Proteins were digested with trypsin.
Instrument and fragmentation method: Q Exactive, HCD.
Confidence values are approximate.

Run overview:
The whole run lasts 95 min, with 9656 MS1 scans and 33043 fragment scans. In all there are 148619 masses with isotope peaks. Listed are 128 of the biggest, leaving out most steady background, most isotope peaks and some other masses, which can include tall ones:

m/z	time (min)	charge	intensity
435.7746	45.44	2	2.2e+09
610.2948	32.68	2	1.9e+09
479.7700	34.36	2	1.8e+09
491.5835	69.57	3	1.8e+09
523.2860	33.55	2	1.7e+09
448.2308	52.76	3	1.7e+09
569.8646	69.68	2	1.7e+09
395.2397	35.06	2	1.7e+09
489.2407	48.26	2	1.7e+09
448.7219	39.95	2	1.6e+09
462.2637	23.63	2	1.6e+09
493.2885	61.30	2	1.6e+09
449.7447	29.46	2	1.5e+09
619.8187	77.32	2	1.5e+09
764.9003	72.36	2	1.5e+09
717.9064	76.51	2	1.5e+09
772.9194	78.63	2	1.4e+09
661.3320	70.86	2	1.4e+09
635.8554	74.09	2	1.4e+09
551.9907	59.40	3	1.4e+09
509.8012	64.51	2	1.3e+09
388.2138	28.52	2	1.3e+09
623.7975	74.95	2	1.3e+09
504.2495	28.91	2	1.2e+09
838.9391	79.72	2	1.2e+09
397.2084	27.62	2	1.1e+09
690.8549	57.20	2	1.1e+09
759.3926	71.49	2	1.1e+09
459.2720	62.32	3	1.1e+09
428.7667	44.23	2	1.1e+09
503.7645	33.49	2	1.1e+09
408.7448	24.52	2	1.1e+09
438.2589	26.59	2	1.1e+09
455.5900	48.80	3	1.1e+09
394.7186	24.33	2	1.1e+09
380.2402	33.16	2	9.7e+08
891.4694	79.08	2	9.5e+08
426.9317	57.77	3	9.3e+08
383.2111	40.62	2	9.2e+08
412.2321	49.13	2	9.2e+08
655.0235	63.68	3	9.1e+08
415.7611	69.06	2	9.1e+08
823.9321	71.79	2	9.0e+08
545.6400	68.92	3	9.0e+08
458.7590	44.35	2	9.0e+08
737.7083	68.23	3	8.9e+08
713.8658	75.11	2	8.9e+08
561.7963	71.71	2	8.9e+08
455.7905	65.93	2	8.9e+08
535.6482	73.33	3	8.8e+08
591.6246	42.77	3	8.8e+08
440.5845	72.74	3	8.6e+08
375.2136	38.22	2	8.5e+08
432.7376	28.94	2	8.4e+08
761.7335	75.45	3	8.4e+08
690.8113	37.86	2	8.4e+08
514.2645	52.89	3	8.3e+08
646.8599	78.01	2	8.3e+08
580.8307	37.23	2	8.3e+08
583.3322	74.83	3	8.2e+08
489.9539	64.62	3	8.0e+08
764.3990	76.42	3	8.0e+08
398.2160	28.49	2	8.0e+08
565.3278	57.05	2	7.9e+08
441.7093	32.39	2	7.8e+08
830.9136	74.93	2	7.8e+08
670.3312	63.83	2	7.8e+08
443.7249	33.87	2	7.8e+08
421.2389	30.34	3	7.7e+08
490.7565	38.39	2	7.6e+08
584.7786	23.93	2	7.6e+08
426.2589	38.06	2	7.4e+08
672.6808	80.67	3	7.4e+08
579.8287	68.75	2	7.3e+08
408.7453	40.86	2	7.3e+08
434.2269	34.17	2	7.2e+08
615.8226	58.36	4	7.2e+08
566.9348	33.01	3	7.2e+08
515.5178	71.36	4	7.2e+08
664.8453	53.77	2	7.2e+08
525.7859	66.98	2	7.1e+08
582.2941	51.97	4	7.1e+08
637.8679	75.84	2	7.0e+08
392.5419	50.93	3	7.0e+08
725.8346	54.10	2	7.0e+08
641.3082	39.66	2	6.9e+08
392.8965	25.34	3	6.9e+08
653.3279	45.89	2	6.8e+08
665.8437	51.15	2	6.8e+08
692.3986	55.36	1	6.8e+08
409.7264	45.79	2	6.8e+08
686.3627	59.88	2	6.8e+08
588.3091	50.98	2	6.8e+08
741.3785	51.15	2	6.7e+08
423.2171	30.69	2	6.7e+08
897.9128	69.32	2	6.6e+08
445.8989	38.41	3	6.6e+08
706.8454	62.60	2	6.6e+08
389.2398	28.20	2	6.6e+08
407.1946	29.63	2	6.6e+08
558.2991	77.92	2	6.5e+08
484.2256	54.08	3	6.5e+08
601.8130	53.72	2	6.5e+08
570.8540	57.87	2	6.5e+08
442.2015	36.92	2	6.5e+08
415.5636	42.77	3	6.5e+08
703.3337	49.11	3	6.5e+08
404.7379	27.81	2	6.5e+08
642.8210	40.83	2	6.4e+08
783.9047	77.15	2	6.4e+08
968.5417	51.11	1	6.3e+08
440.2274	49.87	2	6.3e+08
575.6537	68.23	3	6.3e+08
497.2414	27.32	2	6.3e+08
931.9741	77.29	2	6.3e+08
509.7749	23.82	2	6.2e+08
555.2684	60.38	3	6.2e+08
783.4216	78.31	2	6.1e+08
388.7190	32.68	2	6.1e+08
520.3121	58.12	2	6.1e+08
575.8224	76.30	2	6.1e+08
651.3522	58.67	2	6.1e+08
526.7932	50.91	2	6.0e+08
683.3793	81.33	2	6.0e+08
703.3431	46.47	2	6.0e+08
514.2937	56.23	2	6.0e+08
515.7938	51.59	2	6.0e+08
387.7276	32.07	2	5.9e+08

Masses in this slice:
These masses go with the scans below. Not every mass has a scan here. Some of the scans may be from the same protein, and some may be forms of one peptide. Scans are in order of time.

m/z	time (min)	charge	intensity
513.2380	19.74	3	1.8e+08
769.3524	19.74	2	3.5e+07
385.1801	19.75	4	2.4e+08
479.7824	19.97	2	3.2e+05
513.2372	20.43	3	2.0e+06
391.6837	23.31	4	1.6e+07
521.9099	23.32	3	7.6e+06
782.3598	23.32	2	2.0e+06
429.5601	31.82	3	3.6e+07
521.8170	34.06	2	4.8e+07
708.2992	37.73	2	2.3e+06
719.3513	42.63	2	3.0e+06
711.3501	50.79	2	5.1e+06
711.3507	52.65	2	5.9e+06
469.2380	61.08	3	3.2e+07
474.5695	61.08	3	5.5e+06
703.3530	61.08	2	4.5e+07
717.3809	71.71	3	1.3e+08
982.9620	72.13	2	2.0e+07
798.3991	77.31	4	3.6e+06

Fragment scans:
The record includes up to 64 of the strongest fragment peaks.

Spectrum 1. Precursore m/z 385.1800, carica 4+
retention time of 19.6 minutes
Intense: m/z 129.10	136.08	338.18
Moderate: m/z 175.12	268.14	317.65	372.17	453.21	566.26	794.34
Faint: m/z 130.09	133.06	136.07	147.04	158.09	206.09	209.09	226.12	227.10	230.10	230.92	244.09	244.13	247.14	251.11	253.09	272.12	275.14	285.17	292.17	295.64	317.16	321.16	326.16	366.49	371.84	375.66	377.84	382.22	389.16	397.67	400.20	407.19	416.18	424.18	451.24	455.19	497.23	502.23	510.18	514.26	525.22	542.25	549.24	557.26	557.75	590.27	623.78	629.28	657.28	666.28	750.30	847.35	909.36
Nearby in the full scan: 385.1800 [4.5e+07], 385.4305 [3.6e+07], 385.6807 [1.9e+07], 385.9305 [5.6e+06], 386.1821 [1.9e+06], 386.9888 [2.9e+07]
Matched peaks: 175.12 y1, 338.18 y2, 453.21 y3, 590.27 y4, 295.64 y4^2, 750.30 y5, 375.66 y5^2, 847.35 y6, 424.18 y6^2, 502.23 y7^2, 566.26 y8^2, 377.84 y8^3, 623.78 y9^2, 416.18 y9^3, 292.17 b2, 407.19 b3, 158.09 y1-17, 321.16 y2-17, 557.26 y8-18^2, 557.75 y8-17^2, 275.14 b2-17, 244.09 int. DQ, 244.13 int. KD, 253.09 int. HD, 285.17 int. QR, 382.22 int. QRP, 400.20 int. DQR, 510.18 int. PC(cam)HD, 542.25 int. QRPC(cam), 136.08 imm(Y)
Putative peptide: YKDQRPC(cam)HDYR - confident

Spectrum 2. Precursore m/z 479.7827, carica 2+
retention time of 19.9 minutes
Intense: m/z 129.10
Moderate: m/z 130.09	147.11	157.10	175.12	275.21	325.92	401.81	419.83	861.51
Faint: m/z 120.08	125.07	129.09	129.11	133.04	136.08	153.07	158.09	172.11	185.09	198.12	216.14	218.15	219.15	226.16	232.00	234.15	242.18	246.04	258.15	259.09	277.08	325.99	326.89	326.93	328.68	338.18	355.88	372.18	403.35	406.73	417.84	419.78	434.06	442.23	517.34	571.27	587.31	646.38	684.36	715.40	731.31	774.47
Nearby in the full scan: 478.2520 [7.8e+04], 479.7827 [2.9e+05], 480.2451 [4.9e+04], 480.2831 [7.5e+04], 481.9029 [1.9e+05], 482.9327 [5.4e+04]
Matched peaks: 147.11 y1, 275.21 y2, 517.34 y4, 646.38 y5, 216.14 b2, 442.23 b4, 571.27 b5, 684.36 b6, 406.73 b7^2, 129.10 y1-18, 130.09 y1-17, 198.12 b2-18, 372.18 int. EEL
Putative peptide: KSPEELKK - confident

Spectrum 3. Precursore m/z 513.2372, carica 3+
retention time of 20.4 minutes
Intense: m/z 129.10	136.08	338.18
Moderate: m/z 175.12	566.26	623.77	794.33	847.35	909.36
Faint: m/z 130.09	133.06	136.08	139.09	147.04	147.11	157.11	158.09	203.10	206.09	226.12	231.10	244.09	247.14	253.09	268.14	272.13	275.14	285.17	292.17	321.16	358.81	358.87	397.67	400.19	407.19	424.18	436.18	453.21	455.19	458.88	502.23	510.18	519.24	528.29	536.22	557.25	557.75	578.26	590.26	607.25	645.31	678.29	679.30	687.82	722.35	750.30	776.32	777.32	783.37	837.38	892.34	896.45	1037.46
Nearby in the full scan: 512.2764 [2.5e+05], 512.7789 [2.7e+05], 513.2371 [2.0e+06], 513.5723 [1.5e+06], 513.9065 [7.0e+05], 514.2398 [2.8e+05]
The same neutral mass as scan 1, at another charge. Recurring here: that scan's y3, y4, y5, y6, y6^2, y7^2, y8^2 and y9^2.
Matched peaks: 175.12 y1, 338.18 y2, 453.21 y3, 590.26 y4, 750.30 y5, 847.35 y6, 424.18 y6^2, 502.23 y7^2, 566.26 y8^2, 623.77 y9^2, 687.82 y10^2, 458.88 y10^3, 292.17 b2, 407.19 b3, 157.11 y1-18, 158.09 y1-17, 321.16 y2-17, 436.18 y3-17, 557.25 y8-18^2, 557.75 y8-17^2, 679.30 y10-17^2, 275.14 b2-17, 244.09 int. DQ, 253.09 int. HD, 285.17 int. QR, 400.19 int. DQR, 510.18 int. PC(cam)HD, 528.29 int. KDQR, 136.08 imm(Y)
Putative peptide: YKDQRPC(cam)HDYR - confident

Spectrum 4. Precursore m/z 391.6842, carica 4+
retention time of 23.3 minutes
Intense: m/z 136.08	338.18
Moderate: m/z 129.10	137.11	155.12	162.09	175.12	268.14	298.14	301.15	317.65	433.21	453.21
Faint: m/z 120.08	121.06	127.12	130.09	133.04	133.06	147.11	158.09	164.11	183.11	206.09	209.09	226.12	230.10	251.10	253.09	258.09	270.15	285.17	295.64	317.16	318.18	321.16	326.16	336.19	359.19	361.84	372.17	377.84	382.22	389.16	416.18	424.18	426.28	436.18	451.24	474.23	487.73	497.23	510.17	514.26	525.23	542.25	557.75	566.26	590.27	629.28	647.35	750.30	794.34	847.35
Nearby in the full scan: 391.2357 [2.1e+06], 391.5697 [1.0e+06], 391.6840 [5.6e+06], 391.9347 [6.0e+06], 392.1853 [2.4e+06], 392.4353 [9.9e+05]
Relative to scan 1, this peptide measures about 26.02 Da heavier. Recurring here: scan 1's y4, y4^2, y5, y6, y6^2, y8^2, y8^3 and y9^3. Moved by the same mass: that scan's b2 to 318.18, b3 to 433.21.
Matched peaks: 175.12 y1, 338.18 y2, 453.21 y3, 590.27 y4, 295.64 y4^2, 750.30 y5, 847.35 y6, 424.18 y6^2, 566.26 y8^2, 377.84 y8^3, 416.18 y9^3, 318.18 b2, 433.21 b3, 359.19 b5^2, 487.73 b7^2, 158.09 y1-17, 321.16 y2-17, 436.18 y3-17, 557.75 y8-17^2, 301.15 b2-17, 162.09 a1, 230.10 int. PC(cam)-28, 253.09 int. HD, 258.09 int. PC(cam), 285.17 int. QR, 382.22 int. QRP, 510.17 int. PC(cam)HD, 542.25 int. QRPC(cam), 133.04 imm(C(cam)), 136.08 imm(Y)
Putative peptide: (+26)-YKDQRPC(cam)HDYR - fairly confident

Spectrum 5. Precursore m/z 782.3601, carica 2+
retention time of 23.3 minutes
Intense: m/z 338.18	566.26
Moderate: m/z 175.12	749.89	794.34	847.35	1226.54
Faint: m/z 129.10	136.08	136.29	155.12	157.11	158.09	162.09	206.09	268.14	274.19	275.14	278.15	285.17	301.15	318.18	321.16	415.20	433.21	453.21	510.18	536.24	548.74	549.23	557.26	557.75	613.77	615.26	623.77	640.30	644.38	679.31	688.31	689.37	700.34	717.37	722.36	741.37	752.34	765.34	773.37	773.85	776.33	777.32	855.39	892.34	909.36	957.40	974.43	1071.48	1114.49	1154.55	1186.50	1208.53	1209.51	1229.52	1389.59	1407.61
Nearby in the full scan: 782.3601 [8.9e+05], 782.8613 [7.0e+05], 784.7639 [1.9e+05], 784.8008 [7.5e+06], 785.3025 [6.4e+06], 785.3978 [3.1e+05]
Same neutral mass as scan 4, at another charge and at about the same time. The peaks in common include scan 4's b2, b3, y1, y2, y3, y6 and y8^2.
Matched peaks: 175.12 y1, 338.18 y2, 453.21 y3, 847.35 y6, 566.26 y8^2, 623.77 y9^2, 318.18 b2, 433.21 b3, 717.37 b5, 1226.54 b9, 613.77 b9^2, 1389.59 b10, 157.11 y1-18, 158.09 y1-17, 321.16 y2-17, 1114.49 y8-17, 557.26 y8-18^2, 557.75 y8-17^2, 1229.52 y9-17, 615.26 y9-17^2, 679.31 y10-17^2, 301.15 b2-17, 415.20 b3-18, 700.34 b5-17, 1208.53 b9-18, 1209.51 b9-17, 162.09 a1, 689.37 a5, 773.85 precursor-17^2, 285.17 int. QR, 510.18 int. PC(cam)HD, 136.08 imm(Y)
Putative peptide: (+26)-YKDQRPC(cam)HDYR - leaning

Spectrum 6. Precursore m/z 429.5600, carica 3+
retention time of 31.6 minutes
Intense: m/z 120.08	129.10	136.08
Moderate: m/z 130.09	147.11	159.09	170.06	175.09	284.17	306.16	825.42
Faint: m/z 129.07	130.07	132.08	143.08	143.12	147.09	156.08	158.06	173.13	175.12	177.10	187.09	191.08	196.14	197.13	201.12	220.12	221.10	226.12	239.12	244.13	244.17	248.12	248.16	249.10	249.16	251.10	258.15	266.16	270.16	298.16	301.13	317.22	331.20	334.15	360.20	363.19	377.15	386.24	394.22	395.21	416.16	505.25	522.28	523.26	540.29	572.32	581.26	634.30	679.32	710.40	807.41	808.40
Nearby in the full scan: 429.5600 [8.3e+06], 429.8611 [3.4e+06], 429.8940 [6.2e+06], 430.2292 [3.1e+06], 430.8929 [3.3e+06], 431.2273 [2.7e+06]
Matched peaks: 147.11 y1, 284.17 y2, 540.29 y4, 710.40 y6, 825.42 y7, 334.15 b2, 634.30 b5, 129.10 y1-18, 130.09 y1-17, 266.16 y2-18, 395.21 y3-17, 522.28 y4-18, 523.26 y4-17, 807.41 y7-18, 808.40 y7-17, 306.16 a2, 244.13 int. KD, 120.08 imm(F), 159.09 imm(W)
Putative peptide: FWKDGLQQHK - confident

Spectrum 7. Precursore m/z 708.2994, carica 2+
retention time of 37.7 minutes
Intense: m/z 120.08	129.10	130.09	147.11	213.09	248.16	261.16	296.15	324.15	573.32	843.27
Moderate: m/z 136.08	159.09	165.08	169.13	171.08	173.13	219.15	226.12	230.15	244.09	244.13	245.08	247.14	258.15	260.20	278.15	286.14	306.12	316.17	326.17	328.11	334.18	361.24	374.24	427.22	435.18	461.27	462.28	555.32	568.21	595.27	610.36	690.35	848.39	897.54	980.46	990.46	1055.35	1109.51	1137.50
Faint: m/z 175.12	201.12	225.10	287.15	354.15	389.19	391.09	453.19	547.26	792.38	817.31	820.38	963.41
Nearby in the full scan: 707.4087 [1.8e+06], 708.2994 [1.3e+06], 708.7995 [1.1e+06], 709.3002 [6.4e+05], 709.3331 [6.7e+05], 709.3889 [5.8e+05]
Matched peaks: 147.11 y1, 248.16 y2, 361.24 y3, 573.32 y5, 848.39 y7, 963.41 y8, 324.15 b2, 453.19 b3, 568.21 b4, 843.27 b6, 1055.35 b8, 129.10 y1-18, 130.09 y1-17, 230.15 y2-18, 555.32 y5-18, 435.18 b3-18, 296.15 a2, 326.17 int. PDL, 328.11 int. DPD, 391.09 int. DC(cam)D, 427.22 int. PDLT, 159.09 imm(W)
Putative peptide: HWEDC(cam)DPDLTK - confident

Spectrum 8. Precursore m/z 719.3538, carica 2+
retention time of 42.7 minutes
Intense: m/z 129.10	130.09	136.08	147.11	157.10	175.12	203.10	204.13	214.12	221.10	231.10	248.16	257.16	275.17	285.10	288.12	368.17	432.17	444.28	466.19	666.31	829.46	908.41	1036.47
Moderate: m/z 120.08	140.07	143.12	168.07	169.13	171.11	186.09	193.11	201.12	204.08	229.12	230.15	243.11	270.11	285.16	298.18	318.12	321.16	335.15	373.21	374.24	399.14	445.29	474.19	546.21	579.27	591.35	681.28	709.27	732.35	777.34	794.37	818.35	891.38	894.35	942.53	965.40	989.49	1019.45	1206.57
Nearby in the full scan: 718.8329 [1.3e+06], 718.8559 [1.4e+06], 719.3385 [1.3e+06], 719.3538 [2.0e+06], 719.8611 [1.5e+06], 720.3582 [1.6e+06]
Matched peaks: 147.11 y1, 204.13 y2, 275.17 y3, 374.24 y4, 285.10 b2, 432.17 b3, 818.35 b7, 965.40 b8, 129.10 y1-18, 130.09 y1-17, 257.16 y3-18, 732.35 y7-17, 942.53 y10-64, 989.49 y10-17, 221.10 b2-64, 368.17 b3-64, 474.19 b8-18^2, 120.08 imm(F)
Putative peptide: M(ox)HFLGSEM(ox)VVAGK - fairly confident; else VGGAYC(cam)THFPVTK via the M+1 peak - doubtful
The fragments do not clearly separate these candidates.
Likely interfering peptide: TEGLQNQSIMC(cam)R [z=2] - 175.12 y1, 231.10 b2, 288.12 b3, 335.15 y2, 466.19 y3, 579.27 y4, 666.31 y5, 794.37 y6, 908.41 y7, 1036.47 y8, 1206.57 y10

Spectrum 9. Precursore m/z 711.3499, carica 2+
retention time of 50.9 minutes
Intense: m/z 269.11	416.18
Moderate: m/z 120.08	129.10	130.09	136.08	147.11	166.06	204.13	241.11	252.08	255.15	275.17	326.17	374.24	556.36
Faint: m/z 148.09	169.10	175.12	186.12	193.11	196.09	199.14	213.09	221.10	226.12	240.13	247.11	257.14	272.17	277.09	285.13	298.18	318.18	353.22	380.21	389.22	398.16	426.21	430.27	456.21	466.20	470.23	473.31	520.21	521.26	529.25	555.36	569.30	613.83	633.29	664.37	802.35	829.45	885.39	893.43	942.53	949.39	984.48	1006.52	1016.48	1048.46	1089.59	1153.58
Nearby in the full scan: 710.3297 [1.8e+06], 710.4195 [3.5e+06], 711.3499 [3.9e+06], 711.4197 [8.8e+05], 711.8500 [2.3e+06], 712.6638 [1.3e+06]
Compared with scan 8, this peptide measures about 16.01 Da lighter. Shared peaks include scan 8's y1, y2, y3 and y4. Moved by the same mass: that scan's b7 to 802.35, b8 to 949.39.
Matched peaks: 147.11 y1, 204.13 y2, 275.17 y3, 374.24 y4, 473.31 y5, 893.43 y9, 1006.52 y10, 1153.58 y11, 269.11 b2, 416.18 b3, 529.25 b4, 802.35 b7, 949.39 b8, 1048.46 b9, 129.10 y1-18, 130.09 y1-17, 186.12 y2-18, 829.45 y9-64, 942.53 y10-64, 1089.59 y11-64, 398.16 b3-18, 885.39 b8-64, 466.20 b8-18^2, 241.11 a2, 199.14 int. VV, 247.11 int. M(ox)V, 257.14 int. HF-28, 277.09 int. EM(ox), 285.13 int. HF, 318.18 int. FLG, 120.08 imm(F)
Putative peptide: MHFLGSEM(ox)VVAGK - confident

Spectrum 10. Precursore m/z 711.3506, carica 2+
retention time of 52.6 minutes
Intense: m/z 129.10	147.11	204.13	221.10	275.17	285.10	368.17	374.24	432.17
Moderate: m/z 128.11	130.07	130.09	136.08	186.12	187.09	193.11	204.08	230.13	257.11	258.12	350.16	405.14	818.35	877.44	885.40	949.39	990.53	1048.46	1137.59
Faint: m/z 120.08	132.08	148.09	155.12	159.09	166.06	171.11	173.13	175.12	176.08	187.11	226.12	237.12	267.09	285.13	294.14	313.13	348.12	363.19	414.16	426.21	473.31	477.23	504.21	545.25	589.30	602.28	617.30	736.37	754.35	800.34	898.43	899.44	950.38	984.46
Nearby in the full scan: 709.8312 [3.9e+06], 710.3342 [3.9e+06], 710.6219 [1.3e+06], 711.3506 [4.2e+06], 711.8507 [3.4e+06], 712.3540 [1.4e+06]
The same precursor as scan 9, but 2 min later. A modification may sit on another residue here, which would move the fragments between the two sites. The peaks in common include that scan's b8, b9, y1, y2, y3, y4 and y5.
Matched peaks: 147.11 y1, 204.13 y2, 275.17 y3, 374.24 y4, 473.31 y5, 877.44 y9, 990.53 y10, 1137.59 y11, 285.10 b2, 432.17 b3, 545.25 b4, 602.28 b5, 818.35 b7, 949.39 b8, 1048.46 b9, 129.10 y1-18, 130.09 y1-17, 186.12 y2-18, 187.11 y2-17, 221.10 b2-64, 267.09 b2-18, 368.17 b3-64, 414.16 b3-18, 754.35 b7-64, 800.34 b7-18, 885.40 b8-64, 984.46 b9-64, 257.11 a2, 171.11 int. LG, 285.13 int. HF, 348.12 int. SEM, 405.14 int. GSEM, 120.08 imm(F)
Putative peptide: M(ox)HFLGSEMVVAGK - confident

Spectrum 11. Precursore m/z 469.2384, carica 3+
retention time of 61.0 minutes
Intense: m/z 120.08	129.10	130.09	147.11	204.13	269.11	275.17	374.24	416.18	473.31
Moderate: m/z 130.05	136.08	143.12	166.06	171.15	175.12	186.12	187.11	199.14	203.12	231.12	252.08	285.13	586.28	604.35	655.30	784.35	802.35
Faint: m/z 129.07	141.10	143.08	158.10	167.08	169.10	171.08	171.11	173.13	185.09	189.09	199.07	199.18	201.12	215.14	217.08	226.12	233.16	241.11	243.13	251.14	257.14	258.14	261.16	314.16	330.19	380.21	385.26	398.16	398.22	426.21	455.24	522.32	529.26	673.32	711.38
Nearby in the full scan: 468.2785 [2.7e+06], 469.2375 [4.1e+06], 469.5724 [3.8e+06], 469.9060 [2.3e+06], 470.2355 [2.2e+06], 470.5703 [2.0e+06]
Relative to scan 9, this peptide measures about 15.99 Da lighter. Shared peaks include that scan's b3, b4, b7, y1, y2, y3, y4 and y5.
Matched peaks: 147.11 y1, 204.13 y2, 275.17 y3, 374.24 y4, 473.31 y5, 604.35 y6, 269.11 b2, 416.18 b3, 529.26 b4, 586.28 b5, 673.32 b6, 802.35 b7, 129.10 y1-18, 130.09 y1-17, 186.12 y2-18, 187.11 y2-17, 258.14 y3-17, 398.16 b3-18, 655.30 b6-18, 784.35 b7-18, 241.11 a2, 129.07 int. AG, 143.12 int. LG-28, 171.11 int. LG, 171.15 int. VV-28, 189.09 int. SE-28, 199.07 int. SE-18, 199.14 int. VV, 203.12 int. MV-28, 217.08 int. SE, 231.12 int. MV, 233.16 int. FL-28, 257.14 int. HF-28, 261.16 int. FL, 285.13 int. HF, 330.19 int. MVV, 398.22 int. HFL, 455.24 int. HFLG, 120.08 imm(F)
Putative peptide: MHFLGSEMVVAGK - confident

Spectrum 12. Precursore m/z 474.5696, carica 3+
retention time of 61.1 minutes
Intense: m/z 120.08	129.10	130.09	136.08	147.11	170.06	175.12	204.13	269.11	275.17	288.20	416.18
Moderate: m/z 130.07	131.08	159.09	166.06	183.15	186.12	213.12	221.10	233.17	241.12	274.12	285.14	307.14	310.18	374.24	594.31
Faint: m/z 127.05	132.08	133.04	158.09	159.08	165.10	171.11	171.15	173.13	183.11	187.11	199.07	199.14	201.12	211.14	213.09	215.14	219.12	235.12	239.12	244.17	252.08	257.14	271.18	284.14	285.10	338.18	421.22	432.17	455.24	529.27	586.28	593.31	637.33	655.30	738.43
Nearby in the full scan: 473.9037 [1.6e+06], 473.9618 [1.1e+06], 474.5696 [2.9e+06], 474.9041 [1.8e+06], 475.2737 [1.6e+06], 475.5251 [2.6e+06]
Same neutral mass as scan 10, in a different charge state, but 8 min later. A modification may sit on another residue here, which would move the fragments between the two sites. Recurring here: that scan's y1, y2, y3 and y4.
Matched peaks: 147.11 y1, 204.13 y2, 275.17 y3, 374.24 y4, 269.11 b2, 416.18 b3, 586.28 b5, 129.10 y1-18, 130.09 y1-17, 186.12 y2-18, 187.11 y2-17, 655.30 b6-18, 120.08 imm(F)
Putative peptide: MHFLGSEM(ox)VVAGK - confident

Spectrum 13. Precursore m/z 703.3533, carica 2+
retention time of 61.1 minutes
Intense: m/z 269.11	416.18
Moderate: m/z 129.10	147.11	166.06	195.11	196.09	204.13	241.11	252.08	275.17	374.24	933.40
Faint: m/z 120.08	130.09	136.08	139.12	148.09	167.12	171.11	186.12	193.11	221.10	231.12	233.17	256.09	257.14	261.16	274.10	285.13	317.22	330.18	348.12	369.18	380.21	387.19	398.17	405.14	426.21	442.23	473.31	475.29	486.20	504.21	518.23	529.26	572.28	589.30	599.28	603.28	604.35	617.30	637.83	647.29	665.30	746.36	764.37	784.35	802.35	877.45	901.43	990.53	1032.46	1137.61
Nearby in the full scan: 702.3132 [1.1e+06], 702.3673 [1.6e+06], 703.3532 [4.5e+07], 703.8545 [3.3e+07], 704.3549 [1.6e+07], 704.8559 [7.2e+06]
The same neutral mass as scan 11, in a different charge state and at about the same time. Recurring here: scan 11's b4, b7, y1, y2, y3, y4, y5 and y6.
Matched peaks: 147.11 y1, 204.13 y2, 275.17 y3, 374.24 y4, 473.31 y5, 604.35 y6, 877.45 y9, 990.53 y10, 1137.61 y11, 637.83 y12^2, 269.11 b2, 416.18 b3, 529.26 b4, 802.35 b7, 933.40 b8, 1032.46 b9, 129.10 y1-18, 130.09 y1-17, 186.12 y2-18, 398.17 b3-18, 784.35 b7-18, 241.11 a2, 171.11 int. LG, 231.12 int. MV, 233.17 int. FL-28, 256.09 int. GSE-18, 257.14 int. HF-28, 261.16 int. FL, 274.10 int. GSE, 285.13 int. HF, 330.18 int. MVV, 348.12 int. SEM, 387.19 int. LGSE, 405.14 int. GSEM, 120.08 imm(F)
Putative peptide: MHFLGSEMVVAGK - confident

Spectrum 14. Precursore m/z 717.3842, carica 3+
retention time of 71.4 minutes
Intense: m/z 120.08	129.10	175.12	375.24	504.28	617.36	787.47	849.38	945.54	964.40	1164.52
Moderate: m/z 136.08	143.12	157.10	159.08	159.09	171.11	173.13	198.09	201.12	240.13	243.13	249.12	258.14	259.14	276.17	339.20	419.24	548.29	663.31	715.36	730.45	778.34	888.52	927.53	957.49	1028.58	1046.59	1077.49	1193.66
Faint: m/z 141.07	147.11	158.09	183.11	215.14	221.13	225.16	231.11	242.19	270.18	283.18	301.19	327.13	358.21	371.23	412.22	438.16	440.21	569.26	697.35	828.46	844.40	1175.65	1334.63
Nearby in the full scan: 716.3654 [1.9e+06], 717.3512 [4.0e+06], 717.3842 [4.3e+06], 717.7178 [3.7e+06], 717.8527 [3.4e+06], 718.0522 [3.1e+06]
Matched peaks: 175.12 y1, 276.17 y2, 375.24 y3, 504.28 y4, 617.36 y5, 730.45 y6, 787.47 y7, 888.52 y8, 945.54 y9, 1046.59 y10, 1193.66 y11, 242.19 b2, 371.23 b3, 715.36 b7, 957.49 b9, 158.09 y1-17, 259.14 y2-17, 358.21 y3-17, 927.53 y9-18, 1028.58 y10-18, 1175.65 y11-18, 225.16 b2-17, 697.35 b7-18, 141.07 int. GT-18, 143.12 int. GL-28, 159.08 int. GT, 171.11 int. GL, 173.13 int. VT-28, 183.11 int. VT-18, 201.12 int. VT, 215.14 int. LE-28, 221.13 int. FT-28, 231.11 int. FT-18, 240.13 int. KE-18, 243.13 int. LE, 249.12 int. FT, 258.14 int. KE, 120.08 imm(F)
Putative peptide: IKEEGTGLEFTGTGIIEVTR - confident

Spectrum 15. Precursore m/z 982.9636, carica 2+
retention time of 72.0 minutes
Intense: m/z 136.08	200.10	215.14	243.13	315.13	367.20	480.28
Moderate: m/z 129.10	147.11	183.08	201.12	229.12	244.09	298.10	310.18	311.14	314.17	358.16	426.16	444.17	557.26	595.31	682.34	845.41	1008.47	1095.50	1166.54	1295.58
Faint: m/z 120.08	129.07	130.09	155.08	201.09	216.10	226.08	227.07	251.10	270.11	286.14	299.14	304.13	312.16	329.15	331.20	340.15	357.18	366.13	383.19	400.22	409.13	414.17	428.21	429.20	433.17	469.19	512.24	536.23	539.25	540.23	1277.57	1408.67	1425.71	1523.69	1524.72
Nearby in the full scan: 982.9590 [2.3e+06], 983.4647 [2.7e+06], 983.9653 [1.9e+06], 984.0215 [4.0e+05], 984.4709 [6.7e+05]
Matched peaks: 147.11 y1, 310.18 y2, 367.20 y3, 480.28 y4, 595.31 y5, 682.34 y6, 845.41 y7, 1008.47 y8, 1095.50 y9, 1166.54 y10, 1295.58 y11, 1408.67 y12, 1523.69 y13, 243.13 b2, 314.17 b3, 557.26 b5, 129.10 y1-18, 130.09 y1-17, 1277.57 y11-18, 539.25 b5-18, 540.23 b5-17, 215.14 a2, 183.08 int. EA-18, 200.10 int. AQ, 201.09 int. EA, 201.12 int. DI-28, 216.10 int. QD-28, 229.12 int. DI, 244.09 int. QD, 251.10 int. SY, 286.14 int. DLG, 311.14 int. EAQ-18, 315.13 int. AQD, 329.15 int. EAQ, 340.15 int. DIE-18, 357.18 int. QDI, 358.16 int. DIE, 366.13 int. YSD, 414.17 int. SYY, 428.21 int. AQDI, 429.20 int. DIEA, 444.17 int. EAQD, 136.08 imm(Y)
Putative peptide: IEAQDIEASYYSDLGYK - confident

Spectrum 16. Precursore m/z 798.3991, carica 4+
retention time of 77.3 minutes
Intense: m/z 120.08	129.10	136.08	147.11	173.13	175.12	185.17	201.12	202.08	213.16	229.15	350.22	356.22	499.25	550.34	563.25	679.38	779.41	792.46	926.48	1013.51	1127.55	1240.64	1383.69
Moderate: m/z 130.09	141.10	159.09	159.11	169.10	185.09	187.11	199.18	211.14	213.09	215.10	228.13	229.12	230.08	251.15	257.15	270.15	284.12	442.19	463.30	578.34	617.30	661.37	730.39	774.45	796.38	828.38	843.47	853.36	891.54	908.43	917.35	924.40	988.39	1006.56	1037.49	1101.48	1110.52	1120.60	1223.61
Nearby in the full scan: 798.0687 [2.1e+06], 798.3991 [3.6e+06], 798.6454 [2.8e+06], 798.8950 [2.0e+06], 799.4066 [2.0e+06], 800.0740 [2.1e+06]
Matched peaks: 147.11 y1, 563.25 y5, 917.35 y8, 988.39 y9, 1101.48 y10, 828.38 y16^2, 213.16 b2, 350.22 b3, 463.30 b4, 578.34 b5, 679.38 b6, 792.46 b7, 891.54 b8, 1006.56 b9, 1120.60 b10, 129.10 y1-18, 130.09 y1-17, 499.25 y5-64, 853.36 y8-64, 924.40 y9-64, 1037.49 y10-64, 796.38 y16-64^2, 661.37 b6-18, 774.45 b7-18, 185.17 a2, 550.34 a5, 270.15 int. PAT, 284.12 int. DPA, 442.19 int. PATGD
Putative peptide: VIHLDTLVDNLSVDPATGDILAGC(cam)HPN(deam)GM(ox)K via the M+1 peak - fairly confident

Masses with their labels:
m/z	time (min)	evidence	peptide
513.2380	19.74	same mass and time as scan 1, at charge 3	YKDQRPC(cam)HDYR
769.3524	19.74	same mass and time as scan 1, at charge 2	YKDQRPC(cam)HDYR
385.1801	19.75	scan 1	YKDQRPC(cam)HDYR
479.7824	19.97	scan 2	KSPEELKK
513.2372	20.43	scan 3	YKDQRPC(cam)HDYR
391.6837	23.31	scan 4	(+26)-YKDQRPC(cam)HDYR
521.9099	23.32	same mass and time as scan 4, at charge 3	(+26)-YKDQRPC(cam)HDYR
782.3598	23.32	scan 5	(+26)-YKDQRPC(cam)HDYR (uncertain)
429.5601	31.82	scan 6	FWKDGLQQHK
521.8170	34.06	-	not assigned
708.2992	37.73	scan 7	HWEDC(cam)DPDLTK
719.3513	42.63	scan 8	M(ox)HFLGSEM(ox)VVAGK
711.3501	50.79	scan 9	MHFLGSEM(ox)VVAGK
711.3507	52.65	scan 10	M(ox)HFLGSEMVVAGK
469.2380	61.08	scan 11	MHFLGSEMVVAGK
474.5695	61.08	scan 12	MHFLGSEM(ox)VVAGK
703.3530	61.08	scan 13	MHFLGSEMVVAGK
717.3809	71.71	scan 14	IKEEGTGLEFTGTGIIEVTR
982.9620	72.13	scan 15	IEAQDIEASYYSDLGYK
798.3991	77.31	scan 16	VIHLDTLVDNLSVDPATGDILAGC(cam)HPN(deam)GM(ox)K via the M+1 peak